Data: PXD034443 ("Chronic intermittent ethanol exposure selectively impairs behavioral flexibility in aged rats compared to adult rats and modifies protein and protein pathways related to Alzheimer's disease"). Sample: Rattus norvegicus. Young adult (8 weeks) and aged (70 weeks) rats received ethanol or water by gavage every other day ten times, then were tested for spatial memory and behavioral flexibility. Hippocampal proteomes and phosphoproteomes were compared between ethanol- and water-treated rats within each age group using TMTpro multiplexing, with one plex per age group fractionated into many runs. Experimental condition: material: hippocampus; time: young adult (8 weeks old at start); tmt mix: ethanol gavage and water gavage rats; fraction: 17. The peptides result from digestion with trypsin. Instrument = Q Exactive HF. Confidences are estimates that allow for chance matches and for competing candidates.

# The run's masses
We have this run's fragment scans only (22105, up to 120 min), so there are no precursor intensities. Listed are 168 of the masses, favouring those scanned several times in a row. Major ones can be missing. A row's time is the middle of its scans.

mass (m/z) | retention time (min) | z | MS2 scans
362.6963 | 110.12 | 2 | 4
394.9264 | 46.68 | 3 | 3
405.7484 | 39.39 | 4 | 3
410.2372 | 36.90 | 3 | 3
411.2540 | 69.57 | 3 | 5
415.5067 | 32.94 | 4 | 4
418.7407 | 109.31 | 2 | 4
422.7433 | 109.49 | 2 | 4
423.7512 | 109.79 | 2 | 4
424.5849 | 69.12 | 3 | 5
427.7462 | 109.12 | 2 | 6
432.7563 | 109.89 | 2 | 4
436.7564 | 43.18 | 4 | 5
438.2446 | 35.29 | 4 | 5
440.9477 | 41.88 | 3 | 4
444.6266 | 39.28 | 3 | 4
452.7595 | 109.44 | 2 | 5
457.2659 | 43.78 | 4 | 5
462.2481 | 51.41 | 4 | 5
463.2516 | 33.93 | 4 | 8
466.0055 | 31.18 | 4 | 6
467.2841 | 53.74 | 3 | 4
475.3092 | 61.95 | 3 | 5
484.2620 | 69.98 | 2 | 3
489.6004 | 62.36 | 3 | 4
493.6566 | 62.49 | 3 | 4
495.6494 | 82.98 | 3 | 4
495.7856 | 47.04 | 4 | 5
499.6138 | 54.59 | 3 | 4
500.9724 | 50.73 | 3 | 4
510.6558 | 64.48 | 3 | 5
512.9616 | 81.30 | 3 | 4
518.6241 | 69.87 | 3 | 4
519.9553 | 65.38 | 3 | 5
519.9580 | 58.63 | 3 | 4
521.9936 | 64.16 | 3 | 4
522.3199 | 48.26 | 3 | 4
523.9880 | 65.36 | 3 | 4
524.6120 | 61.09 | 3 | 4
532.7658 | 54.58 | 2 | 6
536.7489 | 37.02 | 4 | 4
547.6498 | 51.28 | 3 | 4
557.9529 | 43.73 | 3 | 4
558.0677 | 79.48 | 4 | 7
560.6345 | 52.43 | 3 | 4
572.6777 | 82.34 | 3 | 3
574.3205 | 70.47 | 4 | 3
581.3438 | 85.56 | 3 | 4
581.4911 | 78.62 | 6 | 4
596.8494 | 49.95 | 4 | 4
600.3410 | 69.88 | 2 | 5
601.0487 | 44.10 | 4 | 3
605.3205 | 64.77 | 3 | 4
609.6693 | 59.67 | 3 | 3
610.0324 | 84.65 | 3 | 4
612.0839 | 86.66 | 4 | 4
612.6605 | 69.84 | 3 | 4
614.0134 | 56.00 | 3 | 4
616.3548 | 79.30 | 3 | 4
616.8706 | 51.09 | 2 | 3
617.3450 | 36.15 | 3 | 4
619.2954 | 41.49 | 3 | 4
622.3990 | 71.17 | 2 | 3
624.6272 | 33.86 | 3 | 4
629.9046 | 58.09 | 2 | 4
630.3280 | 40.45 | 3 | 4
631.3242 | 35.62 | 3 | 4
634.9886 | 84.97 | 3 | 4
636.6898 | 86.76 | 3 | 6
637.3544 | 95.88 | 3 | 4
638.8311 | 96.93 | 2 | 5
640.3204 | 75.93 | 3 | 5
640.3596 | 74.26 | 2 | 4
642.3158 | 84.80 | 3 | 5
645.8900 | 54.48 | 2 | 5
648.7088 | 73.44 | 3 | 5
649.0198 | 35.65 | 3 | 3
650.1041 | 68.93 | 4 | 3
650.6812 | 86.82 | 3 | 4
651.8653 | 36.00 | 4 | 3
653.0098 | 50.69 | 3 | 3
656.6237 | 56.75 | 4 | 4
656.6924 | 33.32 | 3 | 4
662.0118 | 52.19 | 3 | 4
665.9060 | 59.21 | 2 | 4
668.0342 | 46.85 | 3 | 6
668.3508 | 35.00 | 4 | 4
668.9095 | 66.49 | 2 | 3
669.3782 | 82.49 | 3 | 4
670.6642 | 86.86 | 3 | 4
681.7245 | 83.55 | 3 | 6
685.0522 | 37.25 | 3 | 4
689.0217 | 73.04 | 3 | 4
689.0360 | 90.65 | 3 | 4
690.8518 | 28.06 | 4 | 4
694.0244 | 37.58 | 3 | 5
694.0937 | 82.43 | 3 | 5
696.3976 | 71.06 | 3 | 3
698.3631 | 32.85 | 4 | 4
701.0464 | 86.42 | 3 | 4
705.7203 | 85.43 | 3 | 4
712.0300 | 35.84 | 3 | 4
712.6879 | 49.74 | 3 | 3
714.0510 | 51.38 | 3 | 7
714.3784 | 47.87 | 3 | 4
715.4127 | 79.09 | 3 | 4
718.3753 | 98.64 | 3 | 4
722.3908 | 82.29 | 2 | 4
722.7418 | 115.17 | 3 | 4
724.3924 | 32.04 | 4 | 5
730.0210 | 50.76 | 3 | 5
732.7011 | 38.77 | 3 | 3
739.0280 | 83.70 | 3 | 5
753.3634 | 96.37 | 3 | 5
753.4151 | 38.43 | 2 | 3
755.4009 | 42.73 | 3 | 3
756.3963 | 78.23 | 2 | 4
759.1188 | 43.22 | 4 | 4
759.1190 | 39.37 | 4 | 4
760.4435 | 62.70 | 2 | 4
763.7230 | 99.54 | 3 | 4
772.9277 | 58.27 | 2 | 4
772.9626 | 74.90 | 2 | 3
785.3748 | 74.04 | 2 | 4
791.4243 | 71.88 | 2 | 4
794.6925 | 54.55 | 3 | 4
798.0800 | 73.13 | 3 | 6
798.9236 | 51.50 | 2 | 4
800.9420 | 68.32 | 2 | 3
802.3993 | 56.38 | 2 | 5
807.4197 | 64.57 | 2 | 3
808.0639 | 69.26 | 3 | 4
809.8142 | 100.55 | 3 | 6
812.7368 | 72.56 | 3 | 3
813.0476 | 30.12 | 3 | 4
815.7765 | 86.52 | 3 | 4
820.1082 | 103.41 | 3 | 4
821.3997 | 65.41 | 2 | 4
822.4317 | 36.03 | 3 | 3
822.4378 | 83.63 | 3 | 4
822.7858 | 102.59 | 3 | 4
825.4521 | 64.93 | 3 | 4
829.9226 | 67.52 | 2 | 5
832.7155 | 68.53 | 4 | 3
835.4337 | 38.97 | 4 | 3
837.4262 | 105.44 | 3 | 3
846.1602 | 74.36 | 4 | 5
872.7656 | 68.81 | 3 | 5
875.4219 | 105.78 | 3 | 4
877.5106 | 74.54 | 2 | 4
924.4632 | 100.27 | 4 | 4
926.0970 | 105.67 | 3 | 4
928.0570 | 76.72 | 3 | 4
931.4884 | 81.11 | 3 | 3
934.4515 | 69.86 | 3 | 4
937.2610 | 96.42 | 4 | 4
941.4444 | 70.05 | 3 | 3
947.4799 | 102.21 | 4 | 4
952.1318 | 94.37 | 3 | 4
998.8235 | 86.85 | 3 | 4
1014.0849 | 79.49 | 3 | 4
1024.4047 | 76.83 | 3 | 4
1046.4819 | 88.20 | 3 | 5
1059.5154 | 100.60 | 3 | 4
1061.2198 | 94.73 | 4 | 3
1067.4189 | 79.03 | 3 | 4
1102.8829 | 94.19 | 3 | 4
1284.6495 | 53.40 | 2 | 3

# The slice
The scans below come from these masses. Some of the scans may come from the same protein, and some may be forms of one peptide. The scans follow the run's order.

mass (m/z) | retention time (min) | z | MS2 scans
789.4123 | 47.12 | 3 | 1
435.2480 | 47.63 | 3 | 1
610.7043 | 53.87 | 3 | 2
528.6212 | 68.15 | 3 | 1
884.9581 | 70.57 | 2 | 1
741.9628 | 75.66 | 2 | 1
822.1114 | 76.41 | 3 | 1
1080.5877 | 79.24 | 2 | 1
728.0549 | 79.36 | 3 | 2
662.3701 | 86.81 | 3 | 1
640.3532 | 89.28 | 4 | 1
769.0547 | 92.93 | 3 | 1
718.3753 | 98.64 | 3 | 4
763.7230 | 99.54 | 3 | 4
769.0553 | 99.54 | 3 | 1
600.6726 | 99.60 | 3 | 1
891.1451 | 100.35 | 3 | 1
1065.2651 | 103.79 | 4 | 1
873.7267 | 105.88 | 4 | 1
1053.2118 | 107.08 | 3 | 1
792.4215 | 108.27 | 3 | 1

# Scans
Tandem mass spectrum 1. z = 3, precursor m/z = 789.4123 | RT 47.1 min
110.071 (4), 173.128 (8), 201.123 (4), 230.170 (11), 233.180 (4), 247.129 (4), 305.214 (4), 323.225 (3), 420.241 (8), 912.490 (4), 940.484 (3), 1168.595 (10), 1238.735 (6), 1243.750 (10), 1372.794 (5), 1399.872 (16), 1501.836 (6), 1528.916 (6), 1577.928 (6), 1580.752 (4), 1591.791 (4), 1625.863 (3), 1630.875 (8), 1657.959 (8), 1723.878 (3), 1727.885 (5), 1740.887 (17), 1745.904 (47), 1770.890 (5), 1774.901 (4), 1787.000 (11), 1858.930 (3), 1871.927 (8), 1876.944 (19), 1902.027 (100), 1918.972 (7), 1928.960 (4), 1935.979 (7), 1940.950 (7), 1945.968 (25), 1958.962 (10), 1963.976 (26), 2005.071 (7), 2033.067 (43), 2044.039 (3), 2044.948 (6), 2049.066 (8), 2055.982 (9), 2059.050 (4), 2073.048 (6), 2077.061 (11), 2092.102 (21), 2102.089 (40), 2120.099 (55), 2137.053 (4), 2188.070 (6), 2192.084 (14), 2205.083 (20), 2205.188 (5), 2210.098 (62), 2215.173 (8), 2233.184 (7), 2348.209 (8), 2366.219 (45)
What each peak is:
247.129,y2 +LD
420.241,b1 +[TMTpro]-D
1399.872,b4 +K[TMTpro]K[TMTpro]D
1528.916,b5 +E
1657.959,b6 +E
1787.000,b7 +E
1902.027,b8 +D
2033.067,b9 +M
2120.099,b10 +S
2233.184,b11 +L
1928.960,y11-H2O
2102.089,b10-H2O
2215.173,b11-H2O
2005.071,a9
2092.102,a10
2205.188,a11
2366.219,p
305.214,intact tag
Hits:
#1 [TMTpro]-DK[TMTpro]K[TMTpro]DEEEDMSLD [0.99]
Source protein: Proteasomal ubiquitin receptor ADRM1 (Adrm1, Q9JMB5)

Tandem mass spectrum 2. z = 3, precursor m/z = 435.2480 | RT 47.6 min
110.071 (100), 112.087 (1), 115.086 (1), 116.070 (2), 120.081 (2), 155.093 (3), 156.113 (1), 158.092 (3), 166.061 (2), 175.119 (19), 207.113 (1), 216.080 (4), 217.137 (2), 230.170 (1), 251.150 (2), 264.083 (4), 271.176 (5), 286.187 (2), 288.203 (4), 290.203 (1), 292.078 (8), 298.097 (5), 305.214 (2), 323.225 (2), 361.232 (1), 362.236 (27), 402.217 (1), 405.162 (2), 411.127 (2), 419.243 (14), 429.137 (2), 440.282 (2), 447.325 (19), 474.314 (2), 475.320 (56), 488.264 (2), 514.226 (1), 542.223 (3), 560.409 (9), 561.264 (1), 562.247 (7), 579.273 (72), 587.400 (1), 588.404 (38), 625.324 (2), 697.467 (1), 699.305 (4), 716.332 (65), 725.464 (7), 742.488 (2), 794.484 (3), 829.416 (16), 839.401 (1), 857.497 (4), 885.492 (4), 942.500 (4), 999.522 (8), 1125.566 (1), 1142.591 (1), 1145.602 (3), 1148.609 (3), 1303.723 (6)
What each peak is:
175.119,y1 +R
288.203,y2 +I
419.243,y3 +M
579.273,y4 +C[Carbamidomethyl]
716.332,y5 +H
829.416,y6 +L
942.500,y7 +L
362.236,b1 +[TMTpro]-G
475.320,b2 +L
588.404,b3 +L
725.464,b4 +H
885.492,b5 +C[Carbamidomethyl]
158.092,y1-NH3
271.176,y2-NH3
402.217,y3-NH3
561.264,y4-H2O
562.247,y4-NH3
699.305,y5-NH3
447.325,a2
560.409,a3
697.467,a4
857.497,a5
1303.723,p
251.150,int LH
264.083,int C[Carbamidomethyl]M-CO
292.078,int C[Carbamidomethyl]M
298.097,int HC[Carbamidomethyl]
405.162,int C[Carbamidomethyl]MI
429.137,int HC[Carbamidomethyl]M
542.223,int LHC[Carbamidomethyl]M
110.071,H immonium
112.087,R-NH3 immonium
305.214,intact tag
Hits:
#1 [TMTpro]-GLLHC[Carbamidomethyl]MIR [0.99]
Source protein: Phosphorylase b kinase regulatory subunit alpha, skeletal muscle isoform (Phka1, Q64649)

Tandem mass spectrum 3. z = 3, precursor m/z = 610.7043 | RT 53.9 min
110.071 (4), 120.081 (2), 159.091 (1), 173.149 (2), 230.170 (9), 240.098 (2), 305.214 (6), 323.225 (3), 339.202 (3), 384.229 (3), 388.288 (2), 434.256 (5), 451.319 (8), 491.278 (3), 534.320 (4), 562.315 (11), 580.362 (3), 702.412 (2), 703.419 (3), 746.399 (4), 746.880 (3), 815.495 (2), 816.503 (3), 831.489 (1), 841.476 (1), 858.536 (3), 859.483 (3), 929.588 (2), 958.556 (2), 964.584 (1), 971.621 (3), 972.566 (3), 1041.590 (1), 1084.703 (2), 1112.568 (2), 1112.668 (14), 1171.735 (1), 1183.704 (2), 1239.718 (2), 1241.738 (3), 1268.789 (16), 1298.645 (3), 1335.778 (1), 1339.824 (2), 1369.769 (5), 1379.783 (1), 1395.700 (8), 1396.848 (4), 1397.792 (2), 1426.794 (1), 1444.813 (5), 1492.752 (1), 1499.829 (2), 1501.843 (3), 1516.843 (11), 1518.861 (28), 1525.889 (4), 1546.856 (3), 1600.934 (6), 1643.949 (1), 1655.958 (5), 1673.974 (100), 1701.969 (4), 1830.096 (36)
What each peak is:
1268.789,y10
1396.848,y11 +Q
434.256,b1 +[TMTpro]-E
562.315,b2 +Q
534.320,a2
1830.096,p
305.214,intact tag
Hits:
#1 [TMTpro]-EQRLRLLTNNIR [0.60]
Source protein: Elongin-A (Eloa, Q63187), if the peptide is right

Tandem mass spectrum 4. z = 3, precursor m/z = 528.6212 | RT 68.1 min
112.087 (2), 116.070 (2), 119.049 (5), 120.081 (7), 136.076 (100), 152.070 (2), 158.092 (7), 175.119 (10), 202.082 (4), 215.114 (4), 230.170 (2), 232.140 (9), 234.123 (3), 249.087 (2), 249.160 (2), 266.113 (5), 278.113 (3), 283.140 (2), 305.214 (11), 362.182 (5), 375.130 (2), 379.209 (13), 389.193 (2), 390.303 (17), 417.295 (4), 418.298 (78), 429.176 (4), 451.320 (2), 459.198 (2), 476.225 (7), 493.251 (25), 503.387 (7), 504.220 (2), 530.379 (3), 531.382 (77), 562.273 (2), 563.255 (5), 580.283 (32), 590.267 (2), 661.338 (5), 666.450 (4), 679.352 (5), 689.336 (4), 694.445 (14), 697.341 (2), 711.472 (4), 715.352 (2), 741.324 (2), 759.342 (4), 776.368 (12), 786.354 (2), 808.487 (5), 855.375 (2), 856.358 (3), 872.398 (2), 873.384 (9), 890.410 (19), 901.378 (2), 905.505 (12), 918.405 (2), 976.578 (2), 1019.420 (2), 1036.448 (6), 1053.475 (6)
What each peak is:
175.119,y1 +R
232.140,y2 +G
379.209,y3 +F
493.251,y4 +N
580.283,y5 +S
679.352,y6 +V
776.368,y7 +N[Ammonia-loss]
890.410,y8 +N
1053.475,y9 +Y
418.298,b1 +[TMTpro]-L
531.382,b2 +L
694.445,b3 +Y
808.487,b4 +N
905.505,b5 +N[Ammonia-loss]
158.092,y1-NH3
215.114,y2-NH3
362.182,y3-NH3
476.225,y4-NH3
562.273,y5-H2O
563.255,y5-NH3
661.338,y6-H2O
759.342,y7-NH3
872.398,y8-H2O
873.384,y8-NH3
1036.448,y9-NH3
390.303,a1
503.387,a2
666.450,a3
202.082,int SN
278.113,int YN
375.130,int YNN[Ammonia-loss]
112.087,R-NH3 immonium
120.081,F immonium
136.076,Y immonium
305.214,intact tag
Hits:
#1 [TMTpro]-LLYNN[Ammonia-loss]VSNFGR [0.90]
Source protein: Clathrin heavy chain 1 (Cltc, P11442)

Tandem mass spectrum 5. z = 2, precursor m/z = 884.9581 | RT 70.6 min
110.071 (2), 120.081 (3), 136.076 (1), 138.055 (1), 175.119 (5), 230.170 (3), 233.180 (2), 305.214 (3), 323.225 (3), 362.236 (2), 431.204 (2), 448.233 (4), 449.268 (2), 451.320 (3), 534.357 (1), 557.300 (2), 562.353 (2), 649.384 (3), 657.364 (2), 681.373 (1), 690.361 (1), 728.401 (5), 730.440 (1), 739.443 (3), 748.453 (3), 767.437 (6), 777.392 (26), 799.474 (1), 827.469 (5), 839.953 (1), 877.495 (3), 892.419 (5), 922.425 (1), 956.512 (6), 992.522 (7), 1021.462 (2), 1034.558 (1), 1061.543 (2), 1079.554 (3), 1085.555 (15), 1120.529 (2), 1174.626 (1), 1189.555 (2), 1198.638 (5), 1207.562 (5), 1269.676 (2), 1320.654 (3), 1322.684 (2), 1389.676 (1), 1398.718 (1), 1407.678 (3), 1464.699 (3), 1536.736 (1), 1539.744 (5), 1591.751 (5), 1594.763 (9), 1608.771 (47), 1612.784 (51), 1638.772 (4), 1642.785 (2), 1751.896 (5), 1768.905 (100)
What each peak is:
175.119,y1 +R
448.233,y3 +C[Carbamidomethyl]L
690.361,y5 +LE
777.392,y6 +S
892.419,y7 +D
1021.462,y8 +E
1120.529,y9 +V
1207.562,y10 +S
1320.654,y11 +L
1407.678,y12 +S
362.236,b1 +[TMTpro]-G
449.268,b2 +S
562.353,b3 +L
649.384,b4 +S
748.453,b5 +V
877.495,b6 +E
992.522,b7 +D
1079.554,b8 +S
431.204,y3-NH3
1189.555,y10-H2O
1389.676,y12-H2O
730.440,b5-H2O
1061.543,b8-H2O
1174.626,b9-H2O
534.357,a3
1768.905,p
305.214,intact tag
Hits:
#1 [TMTpro]-GSLSVEDSLEC[Carbamidomethyl]LR [0.99]
Source protein: Clathrin heavy chain 1 (Cltc, P11442)

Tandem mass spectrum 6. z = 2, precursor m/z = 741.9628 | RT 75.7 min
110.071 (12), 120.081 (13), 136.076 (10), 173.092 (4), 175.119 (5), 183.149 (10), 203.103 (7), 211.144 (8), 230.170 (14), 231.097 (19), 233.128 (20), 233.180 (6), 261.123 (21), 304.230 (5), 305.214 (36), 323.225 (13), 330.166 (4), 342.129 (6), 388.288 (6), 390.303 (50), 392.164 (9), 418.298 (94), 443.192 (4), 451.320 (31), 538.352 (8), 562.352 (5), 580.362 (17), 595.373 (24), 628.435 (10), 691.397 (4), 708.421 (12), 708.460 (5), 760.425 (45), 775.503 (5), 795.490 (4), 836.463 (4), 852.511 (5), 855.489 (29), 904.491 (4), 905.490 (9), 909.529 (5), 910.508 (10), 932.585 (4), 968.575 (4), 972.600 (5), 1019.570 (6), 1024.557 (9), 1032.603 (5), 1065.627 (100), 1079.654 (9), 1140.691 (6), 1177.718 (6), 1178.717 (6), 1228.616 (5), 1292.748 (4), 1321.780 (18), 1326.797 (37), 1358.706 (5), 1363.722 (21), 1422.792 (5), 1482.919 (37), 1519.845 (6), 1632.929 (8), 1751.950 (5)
What each peak is:
451.320,y1 +K[TMTpro]
580.362,y2 +E
708.421,y3 +Q
855.489,y4 +F
968.575,y5 +I
1065.627,y6 +P
418.298,b1 +[TMTpro]-I
628.435,b3 +PI
775.503,b4 +F
1032.603,b6 +QE
562.352,y2-H2O
691.397,y3-NH3
390.303,a1
1482.919,p
183.149,int PI-CO
211.144,int PI
120.081,F immonium
305.214,intact tag
Hits:
#1 [TMTpro]-IPIFQEK[TMTpro] [0.99]
Source protein: Monooxygenase, DBH-like 1 (Moxd1, A0ABK0LIP5)

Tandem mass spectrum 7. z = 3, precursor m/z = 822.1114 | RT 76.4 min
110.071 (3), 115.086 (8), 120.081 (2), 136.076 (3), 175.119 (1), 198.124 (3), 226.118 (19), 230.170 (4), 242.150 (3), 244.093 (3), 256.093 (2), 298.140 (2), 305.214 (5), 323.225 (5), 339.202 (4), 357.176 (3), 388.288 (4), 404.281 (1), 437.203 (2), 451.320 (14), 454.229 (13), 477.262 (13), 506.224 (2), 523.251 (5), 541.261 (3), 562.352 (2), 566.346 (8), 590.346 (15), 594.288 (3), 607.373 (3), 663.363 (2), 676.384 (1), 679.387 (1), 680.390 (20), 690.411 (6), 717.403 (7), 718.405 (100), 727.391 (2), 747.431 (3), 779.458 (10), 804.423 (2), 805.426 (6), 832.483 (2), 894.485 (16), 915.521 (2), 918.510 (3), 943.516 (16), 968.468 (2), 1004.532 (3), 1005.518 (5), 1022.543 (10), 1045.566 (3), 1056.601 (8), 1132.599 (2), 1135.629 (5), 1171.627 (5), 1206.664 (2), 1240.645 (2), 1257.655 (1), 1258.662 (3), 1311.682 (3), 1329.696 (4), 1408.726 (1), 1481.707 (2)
What each peak is:
451.320,y1 +K[TMTpro]
566.346,y2 +D
680.390,y3 +N
779.458,y4 +V
894.485,y5 +D
1022.543,y6 +Q
1135.629,y7 +L
1206.664,y8 +A
1408.726,y10 +DS
477.262,b2 +[TMTpro]-GD
590.346,b3 +I
718.405,b4 +Q
943.516,b6 +PQ
1056.601,b7 +L
1171.627,b8 +D
1258.662,b9 +S
1329.696,b10 +A
663.363,y3-NH3
1004.532,y6-H2O
1005.518,y6-NH3
1240.645,b9-H2O
1311.682,b10-H2O
562.352,a3
690.411,a4
915.521,a6
198.124,int QP-CO
226.118,int QP
242.150,int IQ
244.093,int QD
339.202,int IQP
357.176,int DIQ
454.229,int DIQP
541.261,int PQLDS
305.214,intact tag
Hits:
#1 [TMTpro]-GDIQPQLDSALQDVNDK[TMTpro] [0.99]
Source protein: MTSS I-BAR domain containing 1 (Mtss1, A0ABK0LKU5)

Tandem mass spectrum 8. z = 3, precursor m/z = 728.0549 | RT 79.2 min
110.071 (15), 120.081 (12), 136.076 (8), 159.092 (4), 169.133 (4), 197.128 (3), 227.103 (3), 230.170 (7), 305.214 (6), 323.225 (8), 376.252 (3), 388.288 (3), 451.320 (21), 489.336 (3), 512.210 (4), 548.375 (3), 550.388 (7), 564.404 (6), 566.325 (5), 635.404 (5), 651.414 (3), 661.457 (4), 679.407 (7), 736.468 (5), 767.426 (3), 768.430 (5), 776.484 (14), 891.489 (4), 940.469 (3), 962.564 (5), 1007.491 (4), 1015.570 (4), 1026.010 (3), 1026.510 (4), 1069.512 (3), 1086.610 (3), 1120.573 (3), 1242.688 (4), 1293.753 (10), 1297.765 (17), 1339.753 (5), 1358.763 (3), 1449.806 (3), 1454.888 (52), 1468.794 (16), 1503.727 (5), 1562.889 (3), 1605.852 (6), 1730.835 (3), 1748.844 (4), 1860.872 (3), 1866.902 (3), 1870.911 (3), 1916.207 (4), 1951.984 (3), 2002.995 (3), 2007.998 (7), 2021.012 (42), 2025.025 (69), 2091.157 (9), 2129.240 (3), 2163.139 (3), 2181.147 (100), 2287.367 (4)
What each peak is: nothing assigned
Hits: unidentified

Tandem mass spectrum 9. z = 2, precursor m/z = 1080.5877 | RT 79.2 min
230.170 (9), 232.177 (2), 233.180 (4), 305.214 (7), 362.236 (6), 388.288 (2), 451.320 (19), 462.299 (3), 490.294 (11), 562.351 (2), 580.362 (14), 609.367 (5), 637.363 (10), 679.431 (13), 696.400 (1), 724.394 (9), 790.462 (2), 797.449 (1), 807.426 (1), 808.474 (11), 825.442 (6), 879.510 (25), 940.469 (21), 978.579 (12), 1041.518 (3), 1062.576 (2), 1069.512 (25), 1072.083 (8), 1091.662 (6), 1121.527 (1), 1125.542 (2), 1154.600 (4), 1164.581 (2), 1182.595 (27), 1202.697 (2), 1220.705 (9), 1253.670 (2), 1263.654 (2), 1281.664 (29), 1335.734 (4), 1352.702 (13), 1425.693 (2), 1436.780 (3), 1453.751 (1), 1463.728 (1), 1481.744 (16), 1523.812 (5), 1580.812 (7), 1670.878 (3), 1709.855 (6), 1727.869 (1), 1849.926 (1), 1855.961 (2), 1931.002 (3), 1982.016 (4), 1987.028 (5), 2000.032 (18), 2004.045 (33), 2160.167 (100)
What each peak is:
451.320,y1 +K[TMTpro]
580.362,y2 +E
679.431,y3 +V
808.474,y4 +E
879.510,y5 +A
978.579,y6 +V
1091.662,y7 +L
1220.705,y8 +E
1335.734,y9 +D
1436.780,y10 +T
1523.812,y11 +S
1670.878,y12 +F
362.236,b1 +[TMTpro]-G
490.294,b2 +Q
637.363,b3 +F
724.394,b4 +S
825.442,b5 +T
940.469,b6 +D
1069.512,b7 +E
1182.595,b8 +L
1281.664,b9 +V
1352.702,b10 +A
1481.744,b11 +E
1580.812,b12 +V
1709.855,b13 +E
562.351,y2-H2O
790.462,y4-H2O
1202.697,y8-H2O
807.426,b5-H2O
1164.581,b8-H2O
1263.654,b9-H2O
1463.728,b11-H2O
462.299,a2
609.367,a3
696.400,a4
797.449,a5
1041.518,a7
1154.600,a8
1253.670,a9
1453.751,a11
1072.083,p-NH3++
2160.167,p
305.214,intact tag
Hits:
#1 [TMTpro]-GQFSTDELVAEVEK[TMTpro] [0.99]
Source protein: Clathrin heavy chain 1 (Cltc, P11442)

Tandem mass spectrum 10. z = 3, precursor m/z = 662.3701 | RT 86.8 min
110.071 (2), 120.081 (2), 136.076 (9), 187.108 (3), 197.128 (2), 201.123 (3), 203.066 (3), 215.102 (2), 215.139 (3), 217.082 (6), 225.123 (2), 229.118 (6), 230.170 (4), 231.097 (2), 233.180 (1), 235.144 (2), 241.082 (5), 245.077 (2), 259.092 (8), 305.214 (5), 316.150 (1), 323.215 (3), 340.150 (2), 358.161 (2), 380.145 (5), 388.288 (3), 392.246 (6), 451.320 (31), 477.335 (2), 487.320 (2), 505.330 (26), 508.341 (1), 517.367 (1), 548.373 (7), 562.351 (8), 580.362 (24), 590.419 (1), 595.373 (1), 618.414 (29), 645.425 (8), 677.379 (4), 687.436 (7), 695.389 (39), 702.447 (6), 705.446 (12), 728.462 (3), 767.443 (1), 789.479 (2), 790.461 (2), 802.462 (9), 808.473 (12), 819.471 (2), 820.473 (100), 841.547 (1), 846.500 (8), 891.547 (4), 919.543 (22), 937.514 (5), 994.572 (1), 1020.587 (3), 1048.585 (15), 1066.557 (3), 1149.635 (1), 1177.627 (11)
What each peak is:
451.320,y1 +K[TMTpro]
580.362,y2 +E
695.389,y3 +D
808.473,y4 +L
937.514,y5 +E
1066.557,y6 +E
392.246,b1 +[TMTpro]-S
505.330,b2 +L
618.414,b3 +L
705.446,b4 +S
820.473,b5 +D
919.543,b6 +V
1048.585,b7 +E
1177.627,b8 +E
562.351,y2-H2O
677.379,y3-H2O
790.461,y4-H2O
487.320,b2-H2O
687.436,b4-H2O
802.462,b5-H2O
477.335,a2
590.419,a3
891.547,a6
1020.587,a7
1149.635,a8
187.108,int DV-CO
201.123,int LS
203.066,int SD
215.102,int DV
217.082,int DE-CO
229.118,int VE
231.097,int EE-CO
241.082,int EE-H2O
245.077,int DE
259.092,int EE
316.150,int LSD
340.150,int VEE-H2O
358.161,int VEE
305.214,intact tag
Hits:
#1 [TMTpro]-SLLSDVEELDEK[TMTpro] [0.99]
Source protein: Laminin subunit alpha-4 (Lama4, F1LTF8)

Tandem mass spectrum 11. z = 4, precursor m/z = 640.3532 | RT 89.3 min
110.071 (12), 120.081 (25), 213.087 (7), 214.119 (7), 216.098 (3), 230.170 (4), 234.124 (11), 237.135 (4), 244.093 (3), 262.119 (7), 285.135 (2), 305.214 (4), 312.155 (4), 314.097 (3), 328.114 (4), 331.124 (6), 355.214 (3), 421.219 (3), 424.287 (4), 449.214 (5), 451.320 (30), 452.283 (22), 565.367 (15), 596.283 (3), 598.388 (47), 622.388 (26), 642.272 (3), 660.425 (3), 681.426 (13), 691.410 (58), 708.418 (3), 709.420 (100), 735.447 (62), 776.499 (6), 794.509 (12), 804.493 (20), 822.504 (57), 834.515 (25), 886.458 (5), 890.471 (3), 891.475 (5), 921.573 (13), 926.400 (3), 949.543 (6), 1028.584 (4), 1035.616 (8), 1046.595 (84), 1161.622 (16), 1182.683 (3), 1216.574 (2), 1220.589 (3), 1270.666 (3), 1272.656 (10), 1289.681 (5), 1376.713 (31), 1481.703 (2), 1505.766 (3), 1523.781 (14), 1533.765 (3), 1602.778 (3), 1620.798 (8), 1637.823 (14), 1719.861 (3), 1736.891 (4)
What each peak is:
451.320,y1 +K[TMTpro]
598.388,y2 +F
735.447,y3 +H
834.515,y4 +V
949.543,y5 +D
1046.595,y6 +P
1161.622,y7 +D
1289.681,y8 +Q
1376.713,y9 +S
1523.781,y10 +F
1637.823,y11 +N
1736.891,y12 +V
452.283,b1 +[TMTpro]-F
565.367,b2 +L
622.388,b3 +G
709.420,b4 +S
822.504,b5 +I
921.573,b6 +V
1035.616,b7 +N
1182.683,b8 +F
1028.584,y6-H2O
1272.656,y8-NH3
1505.766,y10-H2O
1620.798,y11-NH3
1719.861,y12-NH3
691.410,b4-H2O
804.493,b5-H2O
424.287,a1
681.426,a4
794.509,a5
213.087,int DP
214.119,int VN
216.098,int SQ
234.124,int NF-CO
237.135,int VH
244.093,int QD
262.119,int NF
285.135,int HF
312.155,int PDV
328.114,int DPD
331.124,int SQD
449.214,int PDVH
596.283,int PDVHF
110.071,H immonium
120.081,F immonium
305.214,intact tag
Hits:
#1 [TMTpro]-FLGSIVNFSQDPDVHFK[TMTpro] [0.99]
Source protein: Clathrin heavy chain 1 (Cltc, P11442)

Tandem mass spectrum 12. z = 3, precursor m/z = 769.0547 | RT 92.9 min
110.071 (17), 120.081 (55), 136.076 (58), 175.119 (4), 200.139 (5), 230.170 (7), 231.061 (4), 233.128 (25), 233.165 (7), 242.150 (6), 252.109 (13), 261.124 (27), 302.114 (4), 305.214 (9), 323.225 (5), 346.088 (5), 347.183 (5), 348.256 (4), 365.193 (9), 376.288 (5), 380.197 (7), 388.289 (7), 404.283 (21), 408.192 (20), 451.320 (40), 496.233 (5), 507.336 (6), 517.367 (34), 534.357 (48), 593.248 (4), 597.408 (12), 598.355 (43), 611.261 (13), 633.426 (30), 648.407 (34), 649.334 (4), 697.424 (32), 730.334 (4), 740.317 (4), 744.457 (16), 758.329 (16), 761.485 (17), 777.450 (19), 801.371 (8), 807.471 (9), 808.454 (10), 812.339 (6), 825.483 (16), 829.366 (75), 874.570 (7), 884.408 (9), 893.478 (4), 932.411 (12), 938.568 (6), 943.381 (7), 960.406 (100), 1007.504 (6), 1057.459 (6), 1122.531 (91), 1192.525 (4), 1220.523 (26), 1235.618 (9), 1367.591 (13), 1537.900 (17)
What each peak is:
451.320,y1 +K[TMTpro]
598.355,y2 +M[Oxidation]
697.424,y3 +V
825.483,y4 +Q
938.568,y5 +I
252.109,b2 +HN
365.193,b3 +I
496.233,b4 +M
611.261,b5 +D
758.329,b6 +F
829.366,b7 +A
960.406,b8 +M
1057.459,b9 +P
1220.523,b10 +Y
1367.591,b11 +F
534.357,y2-CH4SO
633.426,y3-CH4SO
761.485,y4-CH4SO
807.471,y4-H2O
808.454,y4-NH3
874.570,y5-CH4SO
347.183,b3-H2O
593.248,b5-H2O
740.317,b6-H2O
812.339,b7-NH3
943.381,b8-NH3
730.334,a6
801.371,a7
932.411,a8
1192.525,a10
233.128,int PY-CO
242.150,int IQ
261.124,int PY
408.192,int PYF
649.334,int PYFIQ
110.071,H immonium
120.081,F immonium
136.076,Y immonium
305.214,intact tag
Hits:
#1 HNIMDFAMPYFIQVM[Oxidation]K[TMTpro] [0.99]
Source protein: Clathrin heavy chain 1 (Cltc, P11442)

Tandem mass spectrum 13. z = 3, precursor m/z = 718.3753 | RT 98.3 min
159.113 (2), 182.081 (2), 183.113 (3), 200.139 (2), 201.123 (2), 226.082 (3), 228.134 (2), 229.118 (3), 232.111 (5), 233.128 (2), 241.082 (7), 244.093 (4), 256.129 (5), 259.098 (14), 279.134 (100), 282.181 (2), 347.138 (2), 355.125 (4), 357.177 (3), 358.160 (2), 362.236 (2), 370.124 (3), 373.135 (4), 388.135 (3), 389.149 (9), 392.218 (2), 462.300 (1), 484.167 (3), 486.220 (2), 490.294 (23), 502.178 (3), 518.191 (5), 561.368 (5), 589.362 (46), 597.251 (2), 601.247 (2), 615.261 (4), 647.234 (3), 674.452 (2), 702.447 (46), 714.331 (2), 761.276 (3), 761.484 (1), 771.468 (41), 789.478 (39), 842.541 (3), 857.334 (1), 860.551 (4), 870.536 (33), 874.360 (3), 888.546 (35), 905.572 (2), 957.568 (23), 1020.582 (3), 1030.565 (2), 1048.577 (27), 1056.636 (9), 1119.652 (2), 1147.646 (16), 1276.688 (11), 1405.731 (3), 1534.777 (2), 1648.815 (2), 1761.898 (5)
What each peak is:
182.081,y1 +Y
279.134,y2 +P
392.218,y3 +I
362.236,b1 +[TMTpro]-G
490.294,b2 +Q
589.362,b3 +V
702.447,b4 +L
789.478,b5 +S
888.546,b6 +V
1048.577,b7 +C[Carbamidomethyl]
1147.646,b8 +V
1276.688,b9 +E
1405.731,b10 +E
1534.777,b11 +E
1648.815,b12 +N
1761.898,b13 +I
771.468,b5-H2O
870.536,b6-H2O
1030.565,b7-H2O
462.300,a2
561.368,a3
674.452,a4
761.484,a5
860.551,a6
1020.582,a7
1119.652,a8
183.113,int LS-H2O
200.139,int QV-CO
201.123,int LS
226.082,int EN-H2O
228.134,int QV
229.118,int VE
244.093,int EN
347.138,int SVC[Carbamidomethyl]
355.125,int EEN-H2O
357.177,int ENI
358.160,int VEE
370.124,int EEE-H2O
373.135,int EEN
388.135,int EEE
389.149,int C[Carbamidomethyl]VE
486.220,int EENI
502.178,int EEEN
518.191,int C[Carbamidomethyl]VEE
Hits:
#1 [TMTpro]-GQVLSVC[Carbamidomethyl]VEEENIIPY [0.99]
Source protein: Clathrin heavy chain 1 (Cltc, P11442)

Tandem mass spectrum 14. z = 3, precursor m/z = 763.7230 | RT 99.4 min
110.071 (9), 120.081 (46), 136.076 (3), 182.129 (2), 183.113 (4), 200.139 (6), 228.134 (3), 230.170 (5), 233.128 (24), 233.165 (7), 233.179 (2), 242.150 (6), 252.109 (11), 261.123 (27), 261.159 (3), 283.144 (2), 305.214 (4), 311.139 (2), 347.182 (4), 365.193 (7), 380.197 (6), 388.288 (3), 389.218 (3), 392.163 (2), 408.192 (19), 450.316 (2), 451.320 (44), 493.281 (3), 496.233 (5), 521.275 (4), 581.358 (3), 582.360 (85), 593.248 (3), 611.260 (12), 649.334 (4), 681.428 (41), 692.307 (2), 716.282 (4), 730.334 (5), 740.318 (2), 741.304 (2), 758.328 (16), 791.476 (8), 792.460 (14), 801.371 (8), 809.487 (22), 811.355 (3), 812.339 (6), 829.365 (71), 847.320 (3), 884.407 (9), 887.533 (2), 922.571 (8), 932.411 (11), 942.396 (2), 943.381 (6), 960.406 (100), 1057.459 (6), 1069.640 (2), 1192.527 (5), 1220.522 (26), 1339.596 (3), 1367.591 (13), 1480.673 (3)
Relative to scan 12, this peptide measures about 16.00 Da lighter. Recurring here: scan 12's b5, b6, b7, b8, b9, b10, b11 and y1. Moved by the same mass: scan 12's y2 to 582.360, y3 to 681.428, y4 to 809.487, y5 to 922.571.
What each peak is:
451.320,y1 +K[TMTpro]
582.360,y2 +M
681.428,y3 +V
809.487,y4 +Q
922.571,y5 +I
1069.640,y6 +F
252.109,b2 +HN
365.193,b3 +I
496.233,b4 +M
611.260,b5 +D
758.328,b6 +F
829.365,b7 +A
960.406,b8 +M
1057.459,b9 +P
1220.522,b10 +Y
1367.591,b11 +F
1480.673,b12 +I
791.476,y4-H2O
792.460,y4-NH3
347.182,b3-H2O
593.248,b5-H2O
740.318,b6-H2O
741.304,b6-NH3
811.355,b7-H2O
812.339,b7-NH3
942.396,b8-H2O
943.381,b8-NH3
730.334,a6
801.371,a7
932.411,a8
1192.527,a10
1339.596,a11
200.139,int NI-CO
228.134,int NI
233.128,int PY-CO
233.165,int FI-CO
242.150,int IQ
261.123,int PY
261.159,int FI
283.144,int YF-CO
311.139,int YF
389.218,int FIQ
392.163,int MPY
408.192,int PYF
521.275,int PYFI
649.334,int PYFIQ
110.071,H immonium
120.081,F immonium
136.076,Y immonium
305.214,intact tag
Hits:
#1 HNIMDFAMPYFIQVMK[TMTpro] [0.99]
Source protein: Clathrin heavy chain 1 (Cltc, P11442)

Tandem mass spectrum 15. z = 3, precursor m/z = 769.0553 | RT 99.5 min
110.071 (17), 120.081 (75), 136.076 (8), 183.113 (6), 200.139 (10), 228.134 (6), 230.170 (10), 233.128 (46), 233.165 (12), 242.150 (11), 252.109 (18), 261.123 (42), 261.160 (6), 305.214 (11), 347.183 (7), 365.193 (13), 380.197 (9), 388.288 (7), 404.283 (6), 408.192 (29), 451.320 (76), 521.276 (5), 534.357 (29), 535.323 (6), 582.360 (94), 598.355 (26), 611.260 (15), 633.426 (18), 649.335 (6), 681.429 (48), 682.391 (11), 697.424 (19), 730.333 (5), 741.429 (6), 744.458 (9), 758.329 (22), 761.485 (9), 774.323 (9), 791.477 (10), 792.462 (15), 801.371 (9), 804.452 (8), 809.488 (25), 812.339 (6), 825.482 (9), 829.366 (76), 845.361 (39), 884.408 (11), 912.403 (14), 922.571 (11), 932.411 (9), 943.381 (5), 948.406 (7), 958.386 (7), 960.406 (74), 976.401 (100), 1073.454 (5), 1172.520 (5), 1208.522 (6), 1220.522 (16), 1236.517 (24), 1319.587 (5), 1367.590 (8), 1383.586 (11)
The same precursor as scan 12, but 7 min later. A modification may sit on another residue here, which would move the fragments between the two sites. Shared peaks include scan 12's b2, b3, b5, b6, b7 and y1.
What each peak is:
451.320,y1 +K[TMTpro]
582.360,y2 +M
681.429,y3 +V
809.488,y4 +Q
922.571,y5 +I
535.323,y6++ +F
252.109,b2 +HN
365.193,b3 +I
611.260,b5 +MD
758.329,b6 +F
829.366,b7 +A
976.401,b8 +M[Oxidation]
1073.454,b9 +P
1236.517,b10 +Y
1383.586,b11 +F
791.477,y4-H2O
792.462,y4-NH3
347.183,b3-H2O
812.339,b7-NH3
912.403,b8-CH4SO
958.386,b8-H2O
1172.520,b10-CH4SO
1319.587,b11-CH4SO
730.333,a6
801.371,a7
948.406,a8
1208.522,a10
200.139,int NI-CO
228.134,int NI
233.128,int PY-CO
233.165,int FI-CO
242.150,int IQ
261.123,int PY
261.160,int FI
408.192,int PYF
521.276,int PYFI
649.335,int PYFIQ
110.071,H immonium
120.081,F immonium
136.076,Y immonium
305.214,intact tag
Hits:
#1 HNIMDFAM[Oxidation]PYFIQVMK[TMTpro] [0.85]
#2 HNIMDFAMP[Oxidation]YFIQVMK[TMTpro] [0.10]
Source protein: Clathrin heavy chain 1 (Cltc, P11442)

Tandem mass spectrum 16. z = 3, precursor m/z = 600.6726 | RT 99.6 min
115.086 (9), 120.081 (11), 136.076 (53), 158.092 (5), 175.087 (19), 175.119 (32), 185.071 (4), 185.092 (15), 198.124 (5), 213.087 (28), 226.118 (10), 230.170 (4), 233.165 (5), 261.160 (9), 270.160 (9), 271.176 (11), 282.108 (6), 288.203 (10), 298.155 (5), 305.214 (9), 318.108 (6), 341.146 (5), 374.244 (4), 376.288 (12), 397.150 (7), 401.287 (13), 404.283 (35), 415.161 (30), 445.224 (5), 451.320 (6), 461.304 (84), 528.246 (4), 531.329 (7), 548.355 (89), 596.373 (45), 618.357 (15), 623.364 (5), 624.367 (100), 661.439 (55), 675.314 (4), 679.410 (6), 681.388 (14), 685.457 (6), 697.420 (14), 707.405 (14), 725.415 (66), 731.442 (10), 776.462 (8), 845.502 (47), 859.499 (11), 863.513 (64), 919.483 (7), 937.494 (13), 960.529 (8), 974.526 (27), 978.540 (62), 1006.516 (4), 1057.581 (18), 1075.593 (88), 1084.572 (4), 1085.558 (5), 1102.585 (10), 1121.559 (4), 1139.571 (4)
What each peak is:
175.119,y1 +R
288.203,y2 +L
401.287,y3 +L
548.355,y4 +F
661.439,y5 +I
863.513,y6 +W[Oxidation]
978.540,y7 +D
1075.593,y8 +P
404.283,b1 +[TMTpro]-V
461.304,b2 +G
624.367,b3 +Y
725.415,b4 +T
937.494,b6 +PD
1139.571,b7 +W[Oxidation]
158.092,y1-NH3
271.176,y2-NH3
531.329,y4-NH3
960.529,y7-H2O
1057.581,y8-H2O
707.405,b4-H2O
919.483,b6-H2O
1121.559,b7-H2O
376.288,a1
596.373,a3
697.420,a4
185.092,int PD-CO
213.087,int PD
233.165,int IF-CO
261.160,int IF
318.108,int DW[Oxidation]
374.244,int IFL
415.161,int PDW[Oxidation]
528.246,int PDW[Oxidation]I
675.314,int PDW[Oxidation]IF
120.081,F immonium
136.076,Y immonium
305.214,intact tag
Hits:
#1 [TMTpro]-VGYTPDW[Oxidation]IFLLR [0.90]
Source protein: Clathrin heavy chain 1 (Cltc, P11442)

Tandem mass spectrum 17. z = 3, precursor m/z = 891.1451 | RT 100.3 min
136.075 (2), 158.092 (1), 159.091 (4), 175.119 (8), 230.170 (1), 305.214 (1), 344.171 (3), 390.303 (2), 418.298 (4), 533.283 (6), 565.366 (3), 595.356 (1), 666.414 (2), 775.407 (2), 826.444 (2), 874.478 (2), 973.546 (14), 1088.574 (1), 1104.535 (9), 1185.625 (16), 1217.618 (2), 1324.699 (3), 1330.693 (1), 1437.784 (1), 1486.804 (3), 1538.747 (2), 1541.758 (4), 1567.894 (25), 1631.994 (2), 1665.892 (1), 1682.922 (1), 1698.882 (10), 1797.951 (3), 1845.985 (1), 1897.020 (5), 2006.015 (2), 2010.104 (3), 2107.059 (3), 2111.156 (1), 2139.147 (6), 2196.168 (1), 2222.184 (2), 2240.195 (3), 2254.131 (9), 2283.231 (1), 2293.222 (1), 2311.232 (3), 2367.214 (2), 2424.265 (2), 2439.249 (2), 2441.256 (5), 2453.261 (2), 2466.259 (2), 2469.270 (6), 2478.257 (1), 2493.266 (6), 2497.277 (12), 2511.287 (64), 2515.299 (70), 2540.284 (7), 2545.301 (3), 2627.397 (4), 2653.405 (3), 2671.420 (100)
What each peak is:
175.119,y1 +R
533.283,y4 +TAW
775.407,y6 +LE
874.478,y7 +V
973.546,y8 +V
1088.574,y9 +D
1185.625,y10 +P
1567.894,y13 +LLR
1682.922,y14 +D
1845.985,y15 +Y
2006.015,y16 +C[Carbamidomethyl]
2107.059,y17 +T
2254.131,y18 +F
418.298,b1 +[TMTpro]-L
565.366,b2 +F
666.414,b3 +T
826.444,b4 +C[Carbamidomethyl]
1104.535,b6 +YD
1217.618,b7 +L
1330.693,b8 +L
1486.804,b9 +R
1698.882,b11 +PD
1797.951,b12 +V
1897.020,b13 +V
2010.104,b14 +L
2139.147,b15 +E
2240.195,b16 +T
2311.232,b17 +A
158.092,y1-NH3
344.171,y2-NH3
1324.699,y11-NH3
1437.784,y12-NH3
1665.892,y14-NH3
2222.184,b16-H2O
2293.222,b17-H2O
390.303,a1
2111.156,a15
2283.231,a17
2671.420,p
136.075,Y immonium
159.091,W immonium
305.214,intact tag
Hits:
#1 [TMTpro]-LFTC[Carbamidomethyl]YDLLRPDVVLETAWR [0.99]
Source protein: Clathrin heavy chain 1 (Cltc, P11442)

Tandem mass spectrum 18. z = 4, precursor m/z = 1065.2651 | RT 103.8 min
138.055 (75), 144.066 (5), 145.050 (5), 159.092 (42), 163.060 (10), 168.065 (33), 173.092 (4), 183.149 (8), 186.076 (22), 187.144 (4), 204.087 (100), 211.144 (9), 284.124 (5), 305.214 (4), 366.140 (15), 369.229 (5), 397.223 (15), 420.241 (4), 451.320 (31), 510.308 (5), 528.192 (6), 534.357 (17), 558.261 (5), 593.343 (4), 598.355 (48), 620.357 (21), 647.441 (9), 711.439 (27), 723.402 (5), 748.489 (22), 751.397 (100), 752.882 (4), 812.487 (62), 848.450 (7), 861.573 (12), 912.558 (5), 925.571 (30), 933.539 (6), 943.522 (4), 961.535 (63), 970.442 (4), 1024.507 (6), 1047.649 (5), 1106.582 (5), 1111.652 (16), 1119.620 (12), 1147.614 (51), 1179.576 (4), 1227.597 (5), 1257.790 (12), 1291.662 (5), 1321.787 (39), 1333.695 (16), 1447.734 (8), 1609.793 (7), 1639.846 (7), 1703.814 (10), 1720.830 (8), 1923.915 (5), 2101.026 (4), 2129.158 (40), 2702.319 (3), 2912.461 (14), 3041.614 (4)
What each peak is: nothing assigned
Hits: not identified

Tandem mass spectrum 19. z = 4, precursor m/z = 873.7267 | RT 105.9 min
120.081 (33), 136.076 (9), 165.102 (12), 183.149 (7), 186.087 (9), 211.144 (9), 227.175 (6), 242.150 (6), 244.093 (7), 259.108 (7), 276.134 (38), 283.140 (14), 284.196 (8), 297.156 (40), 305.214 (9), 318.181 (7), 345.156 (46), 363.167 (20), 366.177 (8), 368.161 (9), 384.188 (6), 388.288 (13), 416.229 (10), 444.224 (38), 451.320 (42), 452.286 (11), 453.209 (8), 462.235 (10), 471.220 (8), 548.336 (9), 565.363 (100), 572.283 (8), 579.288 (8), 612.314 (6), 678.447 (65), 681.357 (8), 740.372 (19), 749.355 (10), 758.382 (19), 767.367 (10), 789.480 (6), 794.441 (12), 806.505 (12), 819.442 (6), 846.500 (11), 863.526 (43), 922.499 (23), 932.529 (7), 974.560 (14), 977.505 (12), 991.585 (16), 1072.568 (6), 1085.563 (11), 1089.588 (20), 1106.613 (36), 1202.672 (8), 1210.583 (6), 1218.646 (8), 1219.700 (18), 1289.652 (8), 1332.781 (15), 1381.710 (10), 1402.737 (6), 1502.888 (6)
What each peak is:
451.320,y1 +K[TMTpro]
565.363,y2 +N
678.447,y3 +L
806.505,y4 +Q
863.526,y5 +G
991.585,y6 +Q
1106.613,y7 +D
1219.700,y8 +L
1332.781,y9 +L
1502.888,y11 +GI
276.134,b2 +FQ
363.167,b3 +S
462.235,b4 +V
758.382,b7 +PAQ
548.336,y2-NH3
789.480,y4-NH3
846.500,y5-NH3
974.560,y6-NH3
1089.588,y7-NH3
1202.672,y8-NH3
259.108,b2-NH3
345.156,b3-H2O
444.224,b4-H2O
612.314,b6-H2O
740.372,b7-H2O
1210.583,b12-H2O
183.149,int PL-CO
186.087,int GQ
211.144,int PL
227.175,int LL
242.150,int LQ
244.093,int DQ
283.140,int QPG
284.196,int GIL
297.156,int PAQ
318.181,int FGI
368.161,int YFG
384.188,int PGQT
452.286,int PLLQ
471.220,int PGQTS
579.288,int PAQPGQ
120.081,F immonium
136.076,Y immonium
305.214,intact tag
Hits:
#1 FQSVPAQPGQTSPLLQYFGILLDQGQLNK[TMTpro] [0.99]
Source protein: Clathrin heavy chain 1 (Cltc, P11442)

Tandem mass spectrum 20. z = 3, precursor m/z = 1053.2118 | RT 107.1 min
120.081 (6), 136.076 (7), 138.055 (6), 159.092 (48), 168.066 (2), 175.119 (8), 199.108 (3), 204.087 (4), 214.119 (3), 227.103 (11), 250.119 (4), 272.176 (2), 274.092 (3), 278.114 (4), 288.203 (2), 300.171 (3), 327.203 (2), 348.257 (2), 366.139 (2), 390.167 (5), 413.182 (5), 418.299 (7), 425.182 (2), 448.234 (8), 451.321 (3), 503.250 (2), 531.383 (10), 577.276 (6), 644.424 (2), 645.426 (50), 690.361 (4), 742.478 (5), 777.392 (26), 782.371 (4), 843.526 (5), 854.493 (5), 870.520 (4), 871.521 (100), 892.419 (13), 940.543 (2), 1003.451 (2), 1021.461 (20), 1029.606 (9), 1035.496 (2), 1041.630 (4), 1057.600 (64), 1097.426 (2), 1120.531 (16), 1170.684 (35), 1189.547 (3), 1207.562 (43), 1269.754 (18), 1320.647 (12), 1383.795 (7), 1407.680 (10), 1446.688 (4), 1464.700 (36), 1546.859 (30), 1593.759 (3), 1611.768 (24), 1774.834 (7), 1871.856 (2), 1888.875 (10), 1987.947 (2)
Compared with scan 5, the neutral mass is about 1388.71 Da heavier. Recurring here: that scan's y5, y6, y7, y8, y9, y10, y11 and y12.
What each peak is:
175.119,y1 +R
288.203,y2 +L
448.234,y3 +C[Carbamidomethyl]
577.276,y4 +E
690.361,y5 +L
777.392,y6 +S
892.419,y7 +D
1021.461,y8 +E
1120.531,y9 +V
1207.562,y10 +S
1320.647,y11 +L
1407.680,y12 +S
1464.700,y13 +G
1611.768,y14 +F
1774.834,y15 +Y
1888.875,y16 +N
1987.947,y17 +V
418.299,b1 +[TMTpro]-L
531.383,b2 +L
645.426,b3 +N
742.478,b4 +P
871.521,b5 +E
1057.600,b6 +W
1170.684,b7 +L
1269.754,b8 +V
1383.795,b9 +N
1546.859,b10 +Y
1003.451,y8-H2O
1189.547,y10-H2O
1446.688,y13-H2O
1593.759,y14-H2O
1871.856,y16-NH3
854.493,b5-NH3
843.526,a5
1029.606,a6
199.108,int PE-CO
214.119,int VN
227.103,int PE
250.119,int NY-CO
272.176,int WL-CO
278.114,int NY
300.171,int WL
327.203,int LVN
413.182,int PEW
425.182,int NYF
120.081,F immonium
136.076,Y immonium
159.092,W immonium
Hits:
#1 [TMTpro]-LLNPEWLVNYFGSLSVEDSLEC[Carbamidomethyl]LR [0.99]
Source protein: Clathrin heavy chain 1 (Cltc, P11442)

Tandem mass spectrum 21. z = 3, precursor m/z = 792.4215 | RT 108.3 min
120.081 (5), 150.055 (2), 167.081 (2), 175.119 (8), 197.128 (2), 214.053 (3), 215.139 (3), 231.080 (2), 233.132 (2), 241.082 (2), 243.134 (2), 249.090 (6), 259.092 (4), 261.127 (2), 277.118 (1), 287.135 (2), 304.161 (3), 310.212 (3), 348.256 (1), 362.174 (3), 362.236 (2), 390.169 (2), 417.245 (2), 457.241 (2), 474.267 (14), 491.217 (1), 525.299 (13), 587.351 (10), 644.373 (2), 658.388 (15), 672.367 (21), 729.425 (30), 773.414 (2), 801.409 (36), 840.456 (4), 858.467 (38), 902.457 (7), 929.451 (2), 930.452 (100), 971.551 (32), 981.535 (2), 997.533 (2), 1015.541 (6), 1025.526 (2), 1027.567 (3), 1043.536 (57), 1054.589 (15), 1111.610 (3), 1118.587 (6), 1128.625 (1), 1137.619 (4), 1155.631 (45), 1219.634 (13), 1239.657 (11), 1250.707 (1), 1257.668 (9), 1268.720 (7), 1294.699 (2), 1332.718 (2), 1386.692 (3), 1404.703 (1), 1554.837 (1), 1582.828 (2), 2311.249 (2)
What each peak is:
175.119,y1 +R
304.161,y2 +E
417.245,y3 +L
474.267,y4 +G
587.351,y5 +L
658.388,y6 +A
729.425,y7 +A
858.467,y8 +E
971.551,y9 +L
1118.587,y10 +M[Oxidation]
1219.634,y11 +T
1332.718,y12 +I
362.236,b1 +[TMTpro]-G
525.299,b2 +Y
672.367,b3 +F
801.409,b4 +E
930.452,b5 +E
1043.536,b6 +L
1257.668,b8 +IT
1404.703,b9 +M[Oxidation]
287.135,y2-NH3
457.241,y4-NH3
840.456,y8-H2O
1054.589,y10-CH4SO
1155.631,y11-CH4SO
1268.720,y12-CH4SO
1025.526,b6-H2O
1239.657,b8-H2O
1386.692,b9-H2O
1582.828,b11-CH4SO
644.373,a3
773.414,a4
902.457,a5
1015.541,a6
197.128,int IT-H2O
215.139,int IT
231.080,int TM[Oxidation]-H2O
233.132,int M[Oxidation]L-CO
241.082,int EE-H2O
243.134,int EL
249.090,int TM[Oxidation]
259.092,int EE
261.127,int M[Oxidation]L
277.118,int FE
362.174,int ITM[Oxidation]
390.169,int M[Oxidation]LE
491.217,int TM[Oxidation]LE
120.081,F immonium
Hits:
#1 [TMTpro]-GYFEELITM[Oxidation]LEAALGLER [0.99]
Source protein: Clathrin heavy chain 1 (Cltc, P11442)

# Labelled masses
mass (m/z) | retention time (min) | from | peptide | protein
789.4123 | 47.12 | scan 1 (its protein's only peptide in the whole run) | [TMTpro]-DK[TMTpro]K[TMTpro]DEEEDMSLD | Adrm1 (rests on one peptide)
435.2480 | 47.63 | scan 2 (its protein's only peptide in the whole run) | [TMTpro]-GLLHC[Carbamidomethyl]MIR | Phka1 (rests on one peptide)
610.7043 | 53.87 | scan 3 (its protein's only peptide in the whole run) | [TMTpro]-EQRLRLLTNNIR (uncertain) | Eloa, if the peptide is right (rests on one peptide)
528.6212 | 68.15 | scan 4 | [TMTpro]-LLYNN[Ammonia-loss]VSNFGR | Cltc
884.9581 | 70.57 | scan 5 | [TMTpro]-GSLSVEDSLEC[Carbamidomethyl]LR | Cltc
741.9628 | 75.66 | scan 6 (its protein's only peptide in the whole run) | [TMTpro]-IPIFQEK[TMTpro] | Moxd1 (rests on one peptide)
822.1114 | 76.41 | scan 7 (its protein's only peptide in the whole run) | [TMTpro]-GDIQPQLDSALQDVNDK[TMTpro] | Mtss1 (rests on one peptide)
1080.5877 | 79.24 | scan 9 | [TMTpro]-GQFSTDELVAEVEK[TMTpro] | Cltc
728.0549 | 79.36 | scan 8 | unknown | -
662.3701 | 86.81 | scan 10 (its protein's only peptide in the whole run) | [TMTpro]-SLLSDVEELDEK[TMTpro] | Lama4 (rests on one peptide)
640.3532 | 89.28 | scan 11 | [TMTpro]-FLGSIVNFSQDPDVHFK[TMTpro] | Cltc
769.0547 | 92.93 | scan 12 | HNIMDFAMPYFIQVM[Oxidation]K[TMTpro] | Cltc
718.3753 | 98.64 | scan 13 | [TMTpro]-GQVLSVC[Carbamidomethyl]VEEENIIPY | Cltc
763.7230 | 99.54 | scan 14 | HNIMDFAMPYFIQVMK[TMTpro] | Cltc
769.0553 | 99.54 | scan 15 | HNIMDFAM[Oxidation]PYFIQVMK[TMTpro] (site uncertain) | Cltc
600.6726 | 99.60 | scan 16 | [TMTpro]-VGYTPDW[Oxidation]IFLLR | Cltc
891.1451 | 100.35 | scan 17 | [TMTpro]-LFTC[Carbamidomethyl]YDLLRPDVVLETAWR | Cltc
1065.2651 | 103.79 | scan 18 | unknown | -
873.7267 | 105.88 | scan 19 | FQSVPAQPGQTSPLLQYFGILLDQGQLNK[TMTpro] | Cltc
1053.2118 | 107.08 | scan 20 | [TMTpro]-LLNPEWLVNYFGSLSVEDSLEC[Carbamidomethyl]LR | Cltc
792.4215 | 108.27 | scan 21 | [TMTpro]-GYFEELITM[Oxidation]LEAALGLER | Cltc

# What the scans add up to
- Scans 4, 5, 9, 11, 12, 13, 14, 15, 16, 17, 19, 20 and 21: 11 peptides of Clathrin heavy chain 1 (Cltc, P11442). These scans cover residues 322-337, 401-429, 508-519, 645-668, 714-730, 838-851, 1216-1226, 1294-1311 and 1570-1604 of its 1675 residues.